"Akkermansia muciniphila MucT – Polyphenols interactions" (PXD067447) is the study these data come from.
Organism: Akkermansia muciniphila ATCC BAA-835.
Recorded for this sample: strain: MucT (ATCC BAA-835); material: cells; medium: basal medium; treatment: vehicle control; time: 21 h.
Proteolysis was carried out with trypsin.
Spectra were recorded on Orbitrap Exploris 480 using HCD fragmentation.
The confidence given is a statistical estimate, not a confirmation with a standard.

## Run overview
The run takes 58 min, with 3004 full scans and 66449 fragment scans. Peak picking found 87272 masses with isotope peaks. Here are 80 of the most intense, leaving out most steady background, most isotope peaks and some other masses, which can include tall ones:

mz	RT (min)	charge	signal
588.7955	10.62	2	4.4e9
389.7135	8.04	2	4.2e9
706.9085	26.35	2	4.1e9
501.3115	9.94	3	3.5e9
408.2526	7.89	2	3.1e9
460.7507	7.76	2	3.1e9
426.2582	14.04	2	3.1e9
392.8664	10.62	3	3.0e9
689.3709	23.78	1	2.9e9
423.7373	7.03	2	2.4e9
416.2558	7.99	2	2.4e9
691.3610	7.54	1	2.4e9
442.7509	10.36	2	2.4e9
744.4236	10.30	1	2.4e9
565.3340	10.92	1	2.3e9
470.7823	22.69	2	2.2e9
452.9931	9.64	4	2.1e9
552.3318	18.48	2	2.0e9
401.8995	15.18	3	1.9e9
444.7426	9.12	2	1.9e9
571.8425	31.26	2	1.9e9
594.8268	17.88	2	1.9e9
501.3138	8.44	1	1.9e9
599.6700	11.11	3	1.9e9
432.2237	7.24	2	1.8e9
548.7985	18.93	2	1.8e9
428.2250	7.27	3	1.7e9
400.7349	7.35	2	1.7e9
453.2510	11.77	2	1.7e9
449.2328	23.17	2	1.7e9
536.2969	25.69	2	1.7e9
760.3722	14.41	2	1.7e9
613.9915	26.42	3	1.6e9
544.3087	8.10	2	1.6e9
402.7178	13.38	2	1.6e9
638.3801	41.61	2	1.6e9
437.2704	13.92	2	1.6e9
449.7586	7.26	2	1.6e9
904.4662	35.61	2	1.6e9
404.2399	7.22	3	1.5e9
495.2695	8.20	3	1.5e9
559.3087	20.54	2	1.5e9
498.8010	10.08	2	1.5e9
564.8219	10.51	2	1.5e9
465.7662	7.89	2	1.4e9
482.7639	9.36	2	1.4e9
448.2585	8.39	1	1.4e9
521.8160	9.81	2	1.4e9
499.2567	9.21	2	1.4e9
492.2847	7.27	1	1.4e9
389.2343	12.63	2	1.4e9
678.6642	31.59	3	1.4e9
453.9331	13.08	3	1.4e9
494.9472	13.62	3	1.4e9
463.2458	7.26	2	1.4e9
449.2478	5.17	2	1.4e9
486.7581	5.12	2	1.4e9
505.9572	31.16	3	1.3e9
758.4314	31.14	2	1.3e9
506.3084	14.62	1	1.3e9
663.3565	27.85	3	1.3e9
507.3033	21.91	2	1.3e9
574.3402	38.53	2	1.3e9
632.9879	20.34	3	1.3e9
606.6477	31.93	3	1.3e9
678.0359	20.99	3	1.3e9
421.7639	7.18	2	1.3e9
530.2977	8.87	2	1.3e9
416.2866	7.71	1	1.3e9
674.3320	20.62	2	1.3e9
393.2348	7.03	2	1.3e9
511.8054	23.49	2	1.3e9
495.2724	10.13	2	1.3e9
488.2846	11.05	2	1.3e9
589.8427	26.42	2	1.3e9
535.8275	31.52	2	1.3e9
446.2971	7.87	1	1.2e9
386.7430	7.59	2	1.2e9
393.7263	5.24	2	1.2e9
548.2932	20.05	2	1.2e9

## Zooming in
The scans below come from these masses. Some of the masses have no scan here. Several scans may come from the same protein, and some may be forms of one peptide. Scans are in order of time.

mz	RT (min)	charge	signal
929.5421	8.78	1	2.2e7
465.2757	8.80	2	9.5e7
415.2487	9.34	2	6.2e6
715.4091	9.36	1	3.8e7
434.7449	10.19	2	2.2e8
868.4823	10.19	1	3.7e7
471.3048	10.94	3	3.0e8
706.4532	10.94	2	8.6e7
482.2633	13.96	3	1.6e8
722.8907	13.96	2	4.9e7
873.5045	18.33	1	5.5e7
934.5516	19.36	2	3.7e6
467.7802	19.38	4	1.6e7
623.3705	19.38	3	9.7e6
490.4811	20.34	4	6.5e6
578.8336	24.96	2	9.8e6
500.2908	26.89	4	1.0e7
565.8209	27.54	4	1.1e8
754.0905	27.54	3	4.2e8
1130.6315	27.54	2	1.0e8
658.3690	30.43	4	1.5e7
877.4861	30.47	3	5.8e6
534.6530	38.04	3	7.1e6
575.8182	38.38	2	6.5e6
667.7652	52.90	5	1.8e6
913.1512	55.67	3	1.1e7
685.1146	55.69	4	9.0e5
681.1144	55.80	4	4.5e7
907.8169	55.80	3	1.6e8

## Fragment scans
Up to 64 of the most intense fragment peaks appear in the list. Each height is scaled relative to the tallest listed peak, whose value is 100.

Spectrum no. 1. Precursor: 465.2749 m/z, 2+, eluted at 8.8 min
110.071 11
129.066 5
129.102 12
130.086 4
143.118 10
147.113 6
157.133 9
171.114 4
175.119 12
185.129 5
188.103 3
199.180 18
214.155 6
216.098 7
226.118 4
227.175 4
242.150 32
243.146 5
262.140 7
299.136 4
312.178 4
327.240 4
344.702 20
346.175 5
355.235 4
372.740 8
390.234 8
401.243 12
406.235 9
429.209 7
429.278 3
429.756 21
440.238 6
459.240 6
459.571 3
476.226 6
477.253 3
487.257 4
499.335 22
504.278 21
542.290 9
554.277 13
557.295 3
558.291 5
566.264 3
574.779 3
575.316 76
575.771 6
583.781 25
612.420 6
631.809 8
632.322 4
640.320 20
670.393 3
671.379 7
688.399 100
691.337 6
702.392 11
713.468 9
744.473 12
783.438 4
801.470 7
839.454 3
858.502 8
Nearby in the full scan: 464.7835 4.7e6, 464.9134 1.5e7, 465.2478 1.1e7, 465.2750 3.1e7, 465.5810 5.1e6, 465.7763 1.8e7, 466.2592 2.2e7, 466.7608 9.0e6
Marked peaks: 147.113 y1, 262.140 y2, 390.234 y3, 504.278 y4, 575.316 y5, 688.399 y6, 344.702 y6++, 401.243 y7++, 858.502 y8, 429.756 y8++, 129.066 b2, 242.150 b3, 355.235 b4, 783.438 b8, 129.102 y1-H2O, 130.086 y1-NH3, 487.257 y4-NH3, 558.291 y5-NH3, 670.393 y6-H2O, 671.379 y6-NH3, 214.155 a3, 327.240 a4, 143.118 GI-CO internal, 157.133 LA-CO internal, 171.114 GI internal, 185.129 LA internal, 199.180 IL-CO internal, 227.175 IL internal, 243.146 NK internal, 429.209 ANKD internal
First choice: AGILANKDK
How sure: 99%

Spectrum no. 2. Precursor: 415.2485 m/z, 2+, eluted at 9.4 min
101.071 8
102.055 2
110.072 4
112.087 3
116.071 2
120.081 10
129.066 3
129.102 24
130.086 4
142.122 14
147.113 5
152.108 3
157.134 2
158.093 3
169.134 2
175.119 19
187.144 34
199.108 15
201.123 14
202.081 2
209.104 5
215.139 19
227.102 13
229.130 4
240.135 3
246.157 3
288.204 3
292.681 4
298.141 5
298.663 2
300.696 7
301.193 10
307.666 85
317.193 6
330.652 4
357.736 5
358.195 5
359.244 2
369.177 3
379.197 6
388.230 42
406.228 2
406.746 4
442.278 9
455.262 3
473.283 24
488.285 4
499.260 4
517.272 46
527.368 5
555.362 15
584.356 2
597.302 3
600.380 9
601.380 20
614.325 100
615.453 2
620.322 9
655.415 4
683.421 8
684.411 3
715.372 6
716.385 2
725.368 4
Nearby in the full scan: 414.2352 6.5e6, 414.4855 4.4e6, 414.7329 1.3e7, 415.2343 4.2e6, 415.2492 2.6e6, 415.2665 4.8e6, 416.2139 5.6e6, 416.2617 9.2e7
Marked peaks: 175.119 y1, 288.204 y2, 473.283 y4, 601.380 y5, 301.193 y5++, 357.736 y6++, 158.093 y1-NH3, 584.356 y5-NH3, 292.681 y5-NH3++, 199.108 b4-NH3++, 201.123 a2, 101.071 Imm-Q, 112.087 Imm-R-NH3
First choice: DIKGQIR
How sure: 80%
Probably co-isolated: ITPEAAAR, charge 2, m/z 414.73; its peaks: 215.139 b2, 246.157 y2, 317.193 y3, 388.230 y4, 517.272 y5, 614.325 y6, 715.372 y7

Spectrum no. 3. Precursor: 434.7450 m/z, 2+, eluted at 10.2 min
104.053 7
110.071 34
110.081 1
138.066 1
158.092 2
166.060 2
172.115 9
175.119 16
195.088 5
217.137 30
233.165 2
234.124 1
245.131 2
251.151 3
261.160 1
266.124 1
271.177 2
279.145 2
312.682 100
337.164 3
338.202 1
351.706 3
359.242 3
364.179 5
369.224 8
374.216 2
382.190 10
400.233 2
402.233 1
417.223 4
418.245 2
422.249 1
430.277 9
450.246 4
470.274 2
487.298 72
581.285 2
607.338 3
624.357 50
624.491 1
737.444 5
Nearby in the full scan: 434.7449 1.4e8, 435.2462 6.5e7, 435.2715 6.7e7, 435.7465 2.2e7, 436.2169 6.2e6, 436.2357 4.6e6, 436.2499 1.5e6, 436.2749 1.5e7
Marked peaks: 175.119 y1, 359.242 y3, 430.277 y4, 487.298 y5, 624.357 y6, 312.682 y6++, 737.444 y7, 369.224 y7++, 245.131 b2, 382.190 b3, 581.285 b6, 158.092 y1-NH3, 271.177 y2-NH3, 470.274 y5-NH3, 364.179 b3-H2O, 217.137 a2, 195.088 HG internal, 251.151 IH internal, 266.124 HGA internal, 337.164 HGAA internal, 104.053 Imm-M, 110.071 Imm-H
First choice: MIHGAAIR
How sure: 99%

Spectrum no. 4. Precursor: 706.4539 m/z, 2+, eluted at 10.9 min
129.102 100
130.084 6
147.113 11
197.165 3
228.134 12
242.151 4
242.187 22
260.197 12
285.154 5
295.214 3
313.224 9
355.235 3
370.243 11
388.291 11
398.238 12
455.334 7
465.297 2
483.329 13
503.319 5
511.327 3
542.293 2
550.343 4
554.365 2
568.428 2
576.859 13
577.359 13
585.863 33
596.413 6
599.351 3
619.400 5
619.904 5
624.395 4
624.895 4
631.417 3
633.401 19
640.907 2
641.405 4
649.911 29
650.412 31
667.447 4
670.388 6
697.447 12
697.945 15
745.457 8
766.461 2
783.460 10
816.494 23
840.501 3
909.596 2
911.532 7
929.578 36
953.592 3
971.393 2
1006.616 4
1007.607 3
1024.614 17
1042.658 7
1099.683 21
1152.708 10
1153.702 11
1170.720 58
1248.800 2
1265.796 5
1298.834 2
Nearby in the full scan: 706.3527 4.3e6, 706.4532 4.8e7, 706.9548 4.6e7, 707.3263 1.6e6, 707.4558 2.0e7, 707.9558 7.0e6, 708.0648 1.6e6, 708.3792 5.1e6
Marked peaks: 147.113 y1, 260.197 y2, 388.291 y3, 503.319 y4, 631.417 y5, 745.457 y6, 816.494 y7, 929.578 y8, 465.297 y8++, 1042.658 y9, 1099.683 y10, 550.343 y10++, 1170.720 y11, 585.863 y11++, 649.911 y12++, 242.187 b2, 313.224 b3, 370.243 b4, 483.329 b5, 596.413 b6, 667.447 b7, 909.596 b9, 1024.614 b10, 1152.708 b11, 576.859 b11++, 1265.796 b12, 633.401 b12++, 129.102 y1-H2O, 130.084 y1-NH3, 1153.702 y11-NH3, 640.907 y12-H2O++, 295.214 b3-H2O, 624.395 b12-H2O++, 455.334 a5, 697.447 precursor-H2O++, 697.945 precursor-NH3++, 242.151 AGI internal, 355.235 AGIL internal, 577.359 b11++ isotope, 624.895 b12-H2O++ isotope, 650.412 y12++ isotope
First choice: IKAGILANKDKIK
How sure: 99%

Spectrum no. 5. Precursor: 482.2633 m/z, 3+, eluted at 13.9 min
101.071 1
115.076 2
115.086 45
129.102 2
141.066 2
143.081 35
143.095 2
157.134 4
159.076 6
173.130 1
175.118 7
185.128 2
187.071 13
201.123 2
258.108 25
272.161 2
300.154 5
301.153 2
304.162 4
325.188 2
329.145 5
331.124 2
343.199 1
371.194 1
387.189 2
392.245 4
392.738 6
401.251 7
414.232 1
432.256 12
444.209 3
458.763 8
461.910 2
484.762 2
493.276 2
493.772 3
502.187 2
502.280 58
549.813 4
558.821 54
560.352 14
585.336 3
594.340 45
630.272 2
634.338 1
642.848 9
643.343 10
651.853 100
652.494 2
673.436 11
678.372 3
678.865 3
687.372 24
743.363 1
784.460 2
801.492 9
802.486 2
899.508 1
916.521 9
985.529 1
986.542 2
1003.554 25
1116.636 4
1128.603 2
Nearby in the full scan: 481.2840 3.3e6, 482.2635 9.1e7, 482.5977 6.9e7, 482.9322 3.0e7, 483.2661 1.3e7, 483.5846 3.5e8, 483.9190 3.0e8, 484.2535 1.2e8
Marked peaks: 175.118 y1, 304.162 y2, 432.256 y3, 560.352 y4, 673.436 y5, 801.492 y6, 401.251 y6++, 916.521 y7, 458.763 y7++, 1003.554 y8, 502.280 y8++, 1116.636 y9, 558.821 y9++, 594.340 y10++, 651.853 y11++, 687.372 y12++, 143.081 b2, 258.108 b3, 329.145 b4, 784.460 y6-NH3, 392.245 y6-H2O++, 392.738 y6-NH3++, 493.276 y8-H2O++, 549.813 y9-H2O++, 585.336 y10-H2O++, 642.848 y11-H2O++, 643.343 y11-NH3++, 678.372 y12-H2O++, 678.865 y12-NH3++, 115.086 a2, 301.153 a4, 157.134 AL-CO internal, 159.076 AD-CO internal, 173.130 LS-CO internal, 185.128 AL internal, 187.071 AD internal, 201.123 LS internal, 272.161 ALS internal, 300.154 DAL internal, 331.124 SDQ internal, 371.194 ADAL internal, 387.189 DALS internal, 444.209 LSDQ internal, 101.071 Imm-Q
First choice: AADALSDQLKKER
How sure: 99%

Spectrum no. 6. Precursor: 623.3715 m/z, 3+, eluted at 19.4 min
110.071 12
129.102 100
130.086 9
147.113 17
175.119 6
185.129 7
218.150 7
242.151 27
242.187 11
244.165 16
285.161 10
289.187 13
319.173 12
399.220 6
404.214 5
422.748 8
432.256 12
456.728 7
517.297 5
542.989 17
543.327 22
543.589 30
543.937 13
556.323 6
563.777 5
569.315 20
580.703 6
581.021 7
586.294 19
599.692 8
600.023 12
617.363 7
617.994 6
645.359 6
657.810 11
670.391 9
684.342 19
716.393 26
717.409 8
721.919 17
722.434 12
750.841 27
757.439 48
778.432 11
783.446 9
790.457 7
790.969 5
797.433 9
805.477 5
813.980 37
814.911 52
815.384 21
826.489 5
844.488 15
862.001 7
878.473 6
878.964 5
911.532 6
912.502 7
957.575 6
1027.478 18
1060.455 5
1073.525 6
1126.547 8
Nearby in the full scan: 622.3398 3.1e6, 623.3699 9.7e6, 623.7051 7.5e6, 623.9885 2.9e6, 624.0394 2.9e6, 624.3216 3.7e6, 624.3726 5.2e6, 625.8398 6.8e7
Relative to scan 1, the neutral mass is about 938.56 Da heavier. Recurring here: scan 1's b3 and y1. Shifted by that mass, divided by the ion's charge: scan 1's y6++ to 813.980 (y15++ here).
Marked peaks: 147.113 y1, 218.150 y2, 289.187 y3, 404.214 y4, 517.297 y5, 645.359 y6, 716.393 y7, 844.488 y8, 422.748 y8++, 957.575 y9, 721.919 y13++, 757.439 y14++, 813.980 y15++, 542.989 y15+++, 599.692 y17+++, 242.151 b3, 911.532 b9, 790.457 b15++, 129.102 y1-H2O, 130.086 y1-NH3, 862.001 y16-NH3++, 617.363 precursor-H2O+++, 543.327 y15+++ isotope, 600.023 y17+++ isotope
First choice: AGILANKDKIKAQIDAAK
How sure: 99%

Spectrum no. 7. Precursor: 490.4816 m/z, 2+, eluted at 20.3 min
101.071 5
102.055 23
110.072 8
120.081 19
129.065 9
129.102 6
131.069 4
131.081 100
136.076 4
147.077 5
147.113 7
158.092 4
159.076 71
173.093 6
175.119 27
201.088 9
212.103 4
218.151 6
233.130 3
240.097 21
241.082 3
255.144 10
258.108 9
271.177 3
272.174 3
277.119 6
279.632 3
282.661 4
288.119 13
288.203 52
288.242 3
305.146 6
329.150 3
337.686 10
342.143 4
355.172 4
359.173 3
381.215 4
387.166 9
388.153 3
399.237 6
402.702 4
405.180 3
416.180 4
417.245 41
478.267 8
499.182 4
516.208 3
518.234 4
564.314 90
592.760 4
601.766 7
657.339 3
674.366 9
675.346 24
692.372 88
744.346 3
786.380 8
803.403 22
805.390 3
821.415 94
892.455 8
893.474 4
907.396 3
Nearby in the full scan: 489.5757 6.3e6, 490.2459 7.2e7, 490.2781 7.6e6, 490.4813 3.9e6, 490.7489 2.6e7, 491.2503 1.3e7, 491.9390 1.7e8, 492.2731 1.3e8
Marked peaks: none
First choice: unknown
A peptide near this m/z would explain some peaks: SAEQFEIR, charge 2, m/z 490.25; its peaks: 159.076 b2, 175.119 y1, 288.119 b3, 288.203 y2, 416.180 b4, 417.245 y3, 564.314 y4, 692.372 y5, 821.415 y6, 892.455 y7

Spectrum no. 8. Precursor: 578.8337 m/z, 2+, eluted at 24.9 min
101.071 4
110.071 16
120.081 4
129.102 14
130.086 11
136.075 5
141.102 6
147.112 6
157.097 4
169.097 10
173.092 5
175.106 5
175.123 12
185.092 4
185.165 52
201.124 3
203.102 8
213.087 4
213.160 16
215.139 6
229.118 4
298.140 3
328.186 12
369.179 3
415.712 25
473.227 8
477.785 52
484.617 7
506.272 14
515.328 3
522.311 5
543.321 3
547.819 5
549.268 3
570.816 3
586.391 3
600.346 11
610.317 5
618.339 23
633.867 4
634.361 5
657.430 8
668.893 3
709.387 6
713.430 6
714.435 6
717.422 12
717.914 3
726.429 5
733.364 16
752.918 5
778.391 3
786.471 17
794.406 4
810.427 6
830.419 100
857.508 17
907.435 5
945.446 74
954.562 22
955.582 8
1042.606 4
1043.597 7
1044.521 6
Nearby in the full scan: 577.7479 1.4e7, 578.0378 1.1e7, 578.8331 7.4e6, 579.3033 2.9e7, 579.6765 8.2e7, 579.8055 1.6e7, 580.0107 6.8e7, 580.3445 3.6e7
Marked peaks: 147.112 y1, 586.391 y5, 657.430 y6, 786.471 y7, 857.508 y8, 954.562 y9, 477.785 y9++, 203.102 b2, 129.102 y1-H2O, 130.086 y1-NH3, 185.092 b2-H2O, 794.406 b8-H2O, 175.106 a2, 298.140 PAE internal, 369.179 PAEA internal, 610.317 PAEALQ internal, 101.071 Imm-Q
First choice: TTPAEALQVVK
How sure: 99%
Probably co-isolated: LVDPDCQLVR, charge 2, m/z 579.30; its peaks: 213.160 b2, 328.186 b3, 515.328 y4, 618.339 y5, 733.364 y6, 830.419 y7, 945.446 y8

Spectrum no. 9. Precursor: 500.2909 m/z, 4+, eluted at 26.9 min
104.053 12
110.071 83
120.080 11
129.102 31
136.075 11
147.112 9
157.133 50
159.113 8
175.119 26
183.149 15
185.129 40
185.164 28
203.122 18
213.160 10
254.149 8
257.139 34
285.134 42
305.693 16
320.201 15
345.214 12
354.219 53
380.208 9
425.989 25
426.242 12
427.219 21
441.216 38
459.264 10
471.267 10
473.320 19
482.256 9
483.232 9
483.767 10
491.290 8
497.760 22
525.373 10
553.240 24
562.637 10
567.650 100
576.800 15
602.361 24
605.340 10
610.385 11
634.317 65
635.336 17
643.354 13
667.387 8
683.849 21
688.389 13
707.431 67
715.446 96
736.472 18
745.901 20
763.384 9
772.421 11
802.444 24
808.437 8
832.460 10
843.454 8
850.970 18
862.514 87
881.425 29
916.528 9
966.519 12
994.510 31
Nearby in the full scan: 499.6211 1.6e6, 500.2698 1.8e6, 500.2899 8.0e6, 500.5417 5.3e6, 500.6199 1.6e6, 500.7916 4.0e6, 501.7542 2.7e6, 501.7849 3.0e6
Marked peaks: 175.119 y1, 473.320 y4, 305.693 y5++, 707.431 y6, 354.219 y6++, 688.389 y11++, 459.264 y11+++, 745.901 y12++, 802.444 y13++, 850.970 y14++, 567.650 y14+++, 425.989 y14++++, 605.340 y15+++, 185.129 b2, 157.133 a2, 110.071 Imm-H, 120.080 Imm-F, 426.242 y14++++ isotope
First choice: ALIPLDDRFHIPHGLKR
How sure: 75%
Other candidates: ALIPLDDRFHLPHGLKR, probability 25%
Mass alone cannot separate the I and L versions.

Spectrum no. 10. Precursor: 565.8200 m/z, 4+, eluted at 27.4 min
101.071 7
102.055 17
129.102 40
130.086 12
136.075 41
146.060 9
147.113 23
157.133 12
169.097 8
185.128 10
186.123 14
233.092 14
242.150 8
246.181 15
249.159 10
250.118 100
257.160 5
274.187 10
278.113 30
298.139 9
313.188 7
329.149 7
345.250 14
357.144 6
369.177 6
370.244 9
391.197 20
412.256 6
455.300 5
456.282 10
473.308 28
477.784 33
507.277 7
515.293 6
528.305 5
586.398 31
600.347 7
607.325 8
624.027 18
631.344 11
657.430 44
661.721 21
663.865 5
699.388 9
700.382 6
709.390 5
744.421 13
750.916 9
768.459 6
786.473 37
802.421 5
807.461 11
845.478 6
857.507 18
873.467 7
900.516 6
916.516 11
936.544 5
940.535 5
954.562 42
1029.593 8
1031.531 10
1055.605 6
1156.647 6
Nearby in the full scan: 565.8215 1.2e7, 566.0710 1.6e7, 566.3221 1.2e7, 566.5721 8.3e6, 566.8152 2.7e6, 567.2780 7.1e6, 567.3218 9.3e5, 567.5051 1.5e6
Relative to scan 8, this peptide measures about 1103.60 Da heavier. Recurring here: that scan's y1, y5, y6, y7, y8, y9 and y9++.
Marked peaks: 147.113 y1, 246.181 y2, 345.250 y3, 473.308 y4, 586.398 y5, 657.430 y6, 786.473 y7, 857.507 y8, 954.562 y9, 477.784 y9++, 1055.605 y10, 528.305 y10++, 1156.647 y11, 750.916 y14++, 807.461 y15++, 600.347 y17+++, 624.027 y18+++, 661.721 y19+++, 278.113 b2, 391.197 b3, 802.421 b15++, 129.102 y1-H2O, 130.086 y1-NH3, 455.300 y4-H2O, 456.282 y4-NH3, 768.459 y7-H2O, 936.544 y9-H2O, 250.118 a2, 157.133 LA-CO internal, 169.097 PA internal, 185.128 LA internal, 186.123 GK internal, 242.150 LQ internal, 257.160 AGK internal, 298.139 PAE internal, 313.188 ALQ internal, 369.177 PAEA internal, 370.244 LAGK internal, 412.256 ALQV internal, 101.071 Imm-Q, 102.055 Imm-E, 136.075 Imm-Y
First choice: NYLAGKLTDKTTPAEALQVVK
How sure: 99%

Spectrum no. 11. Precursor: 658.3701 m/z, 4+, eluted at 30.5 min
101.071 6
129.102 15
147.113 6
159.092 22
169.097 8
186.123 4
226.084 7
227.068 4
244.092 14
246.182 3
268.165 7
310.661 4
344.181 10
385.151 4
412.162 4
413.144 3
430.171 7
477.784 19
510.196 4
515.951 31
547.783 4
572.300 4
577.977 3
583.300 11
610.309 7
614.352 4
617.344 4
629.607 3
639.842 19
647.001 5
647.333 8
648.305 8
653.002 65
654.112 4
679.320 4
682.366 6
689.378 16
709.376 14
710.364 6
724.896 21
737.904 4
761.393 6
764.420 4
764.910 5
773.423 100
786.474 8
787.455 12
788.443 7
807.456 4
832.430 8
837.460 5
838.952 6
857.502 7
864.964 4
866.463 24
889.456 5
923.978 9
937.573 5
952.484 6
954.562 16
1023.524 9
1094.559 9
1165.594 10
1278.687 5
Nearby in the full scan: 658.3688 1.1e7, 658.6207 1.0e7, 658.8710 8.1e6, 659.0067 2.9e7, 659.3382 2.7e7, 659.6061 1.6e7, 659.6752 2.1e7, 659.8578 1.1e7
Against scan 10, this peptide measures about 370.20 Da heavier. Recurring here: that scan's y1, y2, y7, y8, y9, y9++ and y15++. Moved by the same mass: that scan's b2 to 648.305 (b5 here), b3 to 761.393 (b6 here).
Marked peaks: 147.113 y1, 246.182 y2, 786.474 y7, 857.502 y8, 954.562 y9, 477.784 y9++, 807.456 y15++, 629.607 y23++++, 648.305 b5, 761.393 b6, 832.430 b7, 889.456 b8, 737.904 b13++, 788.443 b14++, 838.952 b15++, 682.366 b19+++, 129.102 y1-H2O, 654.112 precursor-NH3++++, 101.071 Imm-Q
First choice: DVRNYLAGKLTDKTTPAEALQVVK
How sure: 99%
Probably co-isolated: QDWPAVIAAADKYRENK, charge 3, m/z 659.01; its peaks: 244.092 b2, 430.171 b3, 837.460 y6, 952.484 b9, 1023.524 b10, 1094.559 y9, 1165.594 y10, 1278.687 y11

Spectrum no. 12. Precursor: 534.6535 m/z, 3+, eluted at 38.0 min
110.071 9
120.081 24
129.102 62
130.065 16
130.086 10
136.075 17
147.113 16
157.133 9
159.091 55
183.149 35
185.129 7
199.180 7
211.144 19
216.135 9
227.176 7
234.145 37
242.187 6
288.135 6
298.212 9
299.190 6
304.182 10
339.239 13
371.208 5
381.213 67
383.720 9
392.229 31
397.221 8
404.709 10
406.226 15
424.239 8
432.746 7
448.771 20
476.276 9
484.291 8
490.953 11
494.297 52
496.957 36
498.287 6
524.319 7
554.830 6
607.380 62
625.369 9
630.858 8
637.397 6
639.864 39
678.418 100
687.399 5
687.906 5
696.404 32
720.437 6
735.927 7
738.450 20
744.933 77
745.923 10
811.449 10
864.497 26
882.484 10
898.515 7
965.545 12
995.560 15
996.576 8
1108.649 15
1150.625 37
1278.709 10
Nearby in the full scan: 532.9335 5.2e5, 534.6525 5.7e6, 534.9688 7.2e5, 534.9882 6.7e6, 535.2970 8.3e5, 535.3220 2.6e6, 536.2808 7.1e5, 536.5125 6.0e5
Marked peaks: 147.113 y1, 234.145 y2, 381.213 y3, 494.297 y4, 607.380 y5, 678.418 y6, 864.497 y7, 965.545 y8, 1150.625 y10, 1278.709 y11, 639.864 y11++, 696.404 y12++, 744.933 y13++, 496.957 y13+++, 211.144 b2, 637.397 b6, 738.450 b7, 995.560 b9, 498.287 b9++, 1108.649 b10, 554.830 b10++, 129.102 y1-H2O, 130.086 y1-NH3, 216.135 y2-H2O, 424.239 y7-NH3++, 630.858 y11-H2O++, 687.399 y12-H2O++, 735.927 y13-H2O++, 720.437 b7-H2O, 183.149 a2, 157.133 AL-CO internal, 185.129 AL internal, 199.180 LI-CO internal, 227.176 LI internal, 242.187 LK internal, 288.135 TW internal, 298.212 ALI internal, 339.239 PLK internal, 371.208 WAL internal, 484.291 WALI internal, 524.319 PLKGQ internal, 625.369 PLKGQT internal, 120.081 Imm-F, 159.091 Imm-W, 687.906 y12-H2O++ isotope
First choice: LPLKGQTWALIFSK
How sure: 99%

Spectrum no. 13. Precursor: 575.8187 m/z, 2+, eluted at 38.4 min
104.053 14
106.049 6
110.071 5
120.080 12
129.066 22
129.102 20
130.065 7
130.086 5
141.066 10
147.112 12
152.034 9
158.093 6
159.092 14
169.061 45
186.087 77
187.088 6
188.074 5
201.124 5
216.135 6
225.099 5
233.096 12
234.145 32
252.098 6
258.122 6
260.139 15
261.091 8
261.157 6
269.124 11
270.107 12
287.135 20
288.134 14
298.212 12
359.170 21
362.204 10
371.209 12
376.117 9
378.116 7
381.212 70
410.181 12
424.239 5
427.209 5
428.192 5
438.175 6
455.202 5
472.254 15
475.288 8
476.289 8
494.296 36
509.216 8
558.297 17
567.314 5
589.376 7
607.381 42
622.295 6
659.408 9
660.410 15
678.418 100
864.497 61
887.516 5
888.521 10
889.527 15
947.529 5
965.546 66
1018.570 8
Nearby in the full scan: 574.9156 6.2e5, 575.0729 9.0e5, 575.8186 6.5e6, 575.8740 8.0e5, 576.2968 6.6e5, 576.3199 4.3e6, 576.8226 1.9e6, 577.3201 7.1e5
Compared with scan 12, this peptide measures about 451.32 Da lighter. Recurring here: scan 12's y1, y2, y3, y4, y5, y6, y7 and y8. Shifted by that mass: scan 12's b6 to 186.087 (b2 here), b7 to 287.135 (b3 here).
Marked peaks: 147.112 y1, 234.145 y2, 381.212 y3, 494.296 y4, 607.381 y5, 678.418 y6, 864.497 y7, 965.546 y8, 186.087 b2, 287.135 b3, 129.102 y1-H2O, 130.086 y1-NH3, 216.135 y2-H2O, 476.289 y4-H2O, 589.376 y5-H2O, 660.410 y6-H2O, 424.239 y7-NH3++, 947.529 y8-H2O, 169.061 b2-NH3, 269.124 b3-H2O, 270.107 b3-NH3, 455.202 b4-H2O, 158.093 a2, 258.122 WA internal, 260.139 TW-CO internal, 288.134 TW internal, 298.212 ALI internal, 359.170 TWA internal, 371.209 WAL internal, 472.254 TWAL internal, 120.080 Imm-F, 159.092 Imm-W, 187.088 b2 isotope
First choice: GQTWALIFSK
How sure: 99%

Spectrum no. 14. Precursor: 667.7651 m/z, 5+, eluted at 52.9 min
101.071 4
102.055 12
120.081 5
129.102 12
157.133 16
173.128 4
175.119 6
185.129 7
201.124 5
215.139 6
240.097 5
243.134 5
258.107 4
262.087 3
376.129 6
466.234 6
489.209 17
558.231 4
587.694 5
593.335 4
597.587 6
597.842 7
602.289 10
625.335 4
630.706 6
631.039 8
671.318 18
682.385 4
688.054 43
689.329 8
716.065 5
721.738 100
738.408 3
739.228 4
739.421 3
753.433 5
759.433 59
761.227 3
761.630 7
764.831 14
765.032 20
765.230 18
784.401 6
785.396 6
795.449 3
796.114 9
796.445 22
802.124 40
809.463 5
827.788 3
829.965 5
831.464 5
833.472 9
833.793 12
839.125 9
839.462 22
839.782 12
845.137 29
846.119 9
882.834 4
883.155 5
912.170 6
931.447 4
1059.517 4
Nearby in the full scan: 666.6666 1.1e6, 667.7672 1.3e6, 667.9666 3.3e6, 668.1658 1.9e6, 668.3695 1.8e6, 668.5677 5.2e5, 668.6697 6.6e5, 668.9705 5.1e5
Marked peaks: 175.119 y1, 587.694 y15+++, 630.706 y16+++, 688.054 y18+++, 721.738 y19+++, 759.433 y20+++, 802.124 y21+++, 845.137 y22+++, 882.834 y23+++, 262.087 b2, 376.129 b3, 489.209 b4, 602.289 b5, 689.329 b6, 931.447 b8, 1059.517 b9, 625.335 b6-CH4SO, 671.318 b6-H2O, 784.401 b7-H2O, 785.396 b7-NH3, 157.133 LA-CO internal, 173.128 LS-CO internal, 185.129 LA internal, 201.124 LS internal, 215.139 LT internal, 240.097 EQ-H2O internal, 243.134 IE internal, 258.107 EQ internal, 101.071 Imm-Q, 102.055 Imm-E, 631.039 y16+++ isotope
First choice: M[Oxidation]NNLLSIEQLTGDEIRDLLALGHRLKAER
How sure: 90%

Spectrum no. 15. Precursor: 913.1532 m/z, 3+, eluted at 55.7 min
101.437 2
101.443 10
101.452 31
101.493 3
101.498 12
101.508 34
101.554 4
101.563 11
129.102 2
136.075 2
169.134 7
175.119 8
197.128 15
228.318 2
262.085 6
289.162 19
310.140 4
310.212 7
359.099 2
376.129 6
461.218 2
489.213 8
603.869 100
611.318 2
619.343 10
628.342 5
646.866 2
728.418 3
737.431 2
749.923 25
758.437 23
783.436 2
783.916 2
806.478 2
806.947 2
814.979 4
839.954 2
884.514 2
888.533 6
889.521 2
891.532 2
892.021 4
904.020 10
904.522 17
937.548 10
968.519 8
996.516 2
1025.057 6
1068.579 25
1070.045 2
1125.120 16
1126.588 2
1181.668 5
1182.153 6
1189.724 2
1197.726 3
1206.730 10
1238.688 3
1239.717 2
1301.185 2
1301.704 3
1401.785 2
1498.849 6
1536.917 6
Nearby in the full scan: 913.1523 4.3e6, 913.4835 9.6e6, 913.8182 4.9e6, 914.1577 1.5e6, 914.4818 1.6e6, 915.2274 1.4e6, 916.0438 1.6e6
Compared with scan 14, this peptide measures about 597.35 Da lighter. The peaks in common include that scan's b2, b3, b4 and y1.
Marked peaks: 175.119 y1, 646.866 y11++, 783.436 y14++, 839.954 y15++, 968.519 y17++, 1025.057 y18++, 1068.579 y19++, 1125.120 y20++, 1181.668 y21++, 1238.688 y22++, 262.085 b2, 376.129 b3, 489.213 b4, 359.099 b3-NH3, 461.218 a4
First choice: M[Oxidation]NNLLSIEQLTGDEIRDLLALGHR
How sure: 90%

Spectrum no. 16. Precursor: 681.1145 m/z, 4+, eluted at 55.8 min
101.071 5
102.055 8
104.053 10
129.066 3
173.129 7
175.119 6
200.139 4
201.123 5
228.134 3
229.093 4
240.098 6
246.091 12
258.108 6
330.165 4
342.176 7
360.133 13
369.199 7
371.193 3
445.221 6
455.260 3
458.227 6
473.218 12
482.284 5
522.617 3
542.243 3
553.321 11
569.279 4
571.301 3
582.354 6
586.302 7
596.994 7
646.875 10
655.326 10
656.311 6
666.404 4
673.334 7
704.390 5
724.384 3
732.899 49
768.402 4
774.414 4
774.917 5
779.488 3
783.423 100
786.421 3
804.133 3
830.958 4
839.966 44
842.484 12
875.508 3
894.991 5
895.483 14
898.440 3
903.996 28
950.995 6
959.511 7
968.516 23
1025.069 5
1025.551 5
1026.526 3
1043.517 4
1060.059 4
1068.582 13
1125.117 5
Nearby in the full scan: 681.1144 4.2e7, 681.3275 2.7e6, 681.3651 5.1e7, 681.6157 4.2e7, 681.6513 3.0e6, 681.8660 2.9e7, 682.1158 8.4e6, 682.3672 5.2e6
Relative to scan 15, this peptide measures about 16.01 Da lighter. Recurring here: that scan's y1, y11++, y14++, y15++, y17++, y19++ and y20++.
Marked peaks: 175.119 y1, 369.199 y3, 482.284 y4, 553.321 y5, 666.404 y6, 779.488 y7, 582.354 y10++, 646.875 y11++, 704.390 y12++, 732.899 y13++, 783.423 y14++, 522.617 y14+++, 839.966 y15++, 903.996 y16++, 968.516 y17++, 1068.582 y19++, 1125.117 y20++, 246.091 b2, 360.133 b3, 473.218 b4, 586.302 b5, 673.334 b6, 786.421 b7, 1043.517 b9, 724.384 y13-NH3++, 774.414 y14-H2O++, 774.917 y14-NH3++, 830.958 y15-H2O++, 894.991 y16-H2O++, 895.483 y16-NH3++, 959.511 y17-H2O++, 1060.059 y19-NH3++, 569.279 b5-NH3, 655.326 b6-H2O, 656.311 b6-NH3, 768.402 b7-H2O, 898.440 b8-NH3, 445.221 a4, 173.129 LS-CO internal, 200.139 NL-CO internal, 201.123 LS internal, 228.134 NL internal, 229.093 NN internal, 240.098 EQ-H2O internal, 258.108 EQ internal, 330.165 SIE internal, 342.176 NNL internal, 371.193 IEQ internal, 455.260 NNLL internal, 458.227 SIEQ internal, 101.071 Imm-Q, 102.055 Imm-E, 104.053 Imm-M
First choice: MNNLLSIEQLTGDEIRDLLALGHR
How sure: 99%

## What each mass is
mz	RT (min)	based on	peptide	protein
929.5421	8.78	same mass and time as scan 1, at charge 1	AGILANKDK	Thioredoxin domain (B2ULU7)
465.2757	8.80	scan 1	AGILANKDK	Thioredoxin domain (B2ULU7)
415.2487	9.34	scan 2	DIKGQIR (uncertain)	-
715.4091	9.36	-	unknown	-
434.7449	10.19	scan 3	MIHGAAIR	arcB
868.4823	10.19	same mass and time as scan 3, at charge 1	MIHGAAIR	arcB
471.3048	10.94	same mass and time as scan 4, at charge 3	IKAGILANKDKIK	Thioredoxin domain (B2ULU7)
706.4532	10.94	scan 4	IKAGILANKDKIK	Thioredoxin domain (B2ULU7)
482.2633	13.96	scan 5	AADALSDQLKKER	Thioredoxin domain (B2ULU7)
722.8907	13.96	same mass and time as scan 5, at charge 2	AADALSDQLKKER	Thioredoxin domain (B2ULU7)
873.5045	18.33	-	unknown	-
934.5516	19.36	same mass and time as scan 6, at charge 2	AGILANKDKIKAQIDAAK	Thioredoxin domain (B2ULU7)
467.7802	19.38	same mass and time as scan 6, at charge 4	AGILANKDKIKAQIDAAK	Thioredoxin domain (B2ULU7)
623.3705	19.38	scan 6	AGILANKDKIKAQIDAAK	Thioredoxin domain (B2ULU7)
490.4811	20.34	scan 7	unknown	-
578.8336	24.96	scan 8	TTPAEALQVVK	Thioredoxin domain (B2ULU7)
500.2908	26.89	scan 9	ALIPLDDRFHIPHGLKR (I or L uncertain)	aat
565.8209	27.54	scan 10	NYLAGKLTDKTTPAEALQVVK	Thioredoxin domain (B2ULU7)
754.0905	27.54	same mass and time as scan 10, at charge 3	NYLAGKLTDKTTPAEALQVVK	Thioredoxin domain (B2ULU7)
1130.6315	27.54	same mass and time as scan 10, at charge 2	NYLAGKLTDKTTPAEALQVVK	Thioredoxin domain (B2ULU7)
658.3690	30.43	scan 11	DVRNYLAGKLTDKTTPAEALQVVK	Thioredoxin domain (B2ULU7)
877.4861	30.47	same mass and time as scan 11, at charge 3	DVRNYLAGKLTDKTTPAEALQVVK	Thioredoxin domain (B2ULU7)
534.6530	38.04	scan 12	LPLKGQTWALIFSK	arcB
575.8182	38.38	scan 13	GQTWALIFSK	arcB
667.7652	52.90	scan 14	M[Oxidation]NNLLSIEQLTGDEIRDLLALGHRLKAER	arcB
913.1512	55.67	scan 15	M[Oxidation]NNLLSIEQLTGDEIRDLLALGHR	arcB
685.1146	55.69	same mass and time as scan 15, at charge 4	M[Oxidation]NNLLSIEQLTGDEIRDLLALGHR	arcB
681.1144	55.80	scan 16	MNNLLSIEQLTGDEIRDLLALGHR	arcB
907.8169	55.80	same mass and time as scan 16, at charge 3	MNNLLSIEQLTGDEIRDLLALGHR	arcB

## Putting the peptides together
- Scans 1, 4, 5, 6, 8, 10 and 11: 7 peptides of Thioredoxin domain (Amuc_0147, B2ULU7). These scans cover residues 203-215, 217-240 and 297-316 of its 321 residues.
- Scans 3, 12, 13, 14, 15 and 16: 5 peptides of Ornithine carbamoyltransferase (arcB, B2UML6). These scans cover residues 1-29, 35-48 and 94-101 of its 305 residues.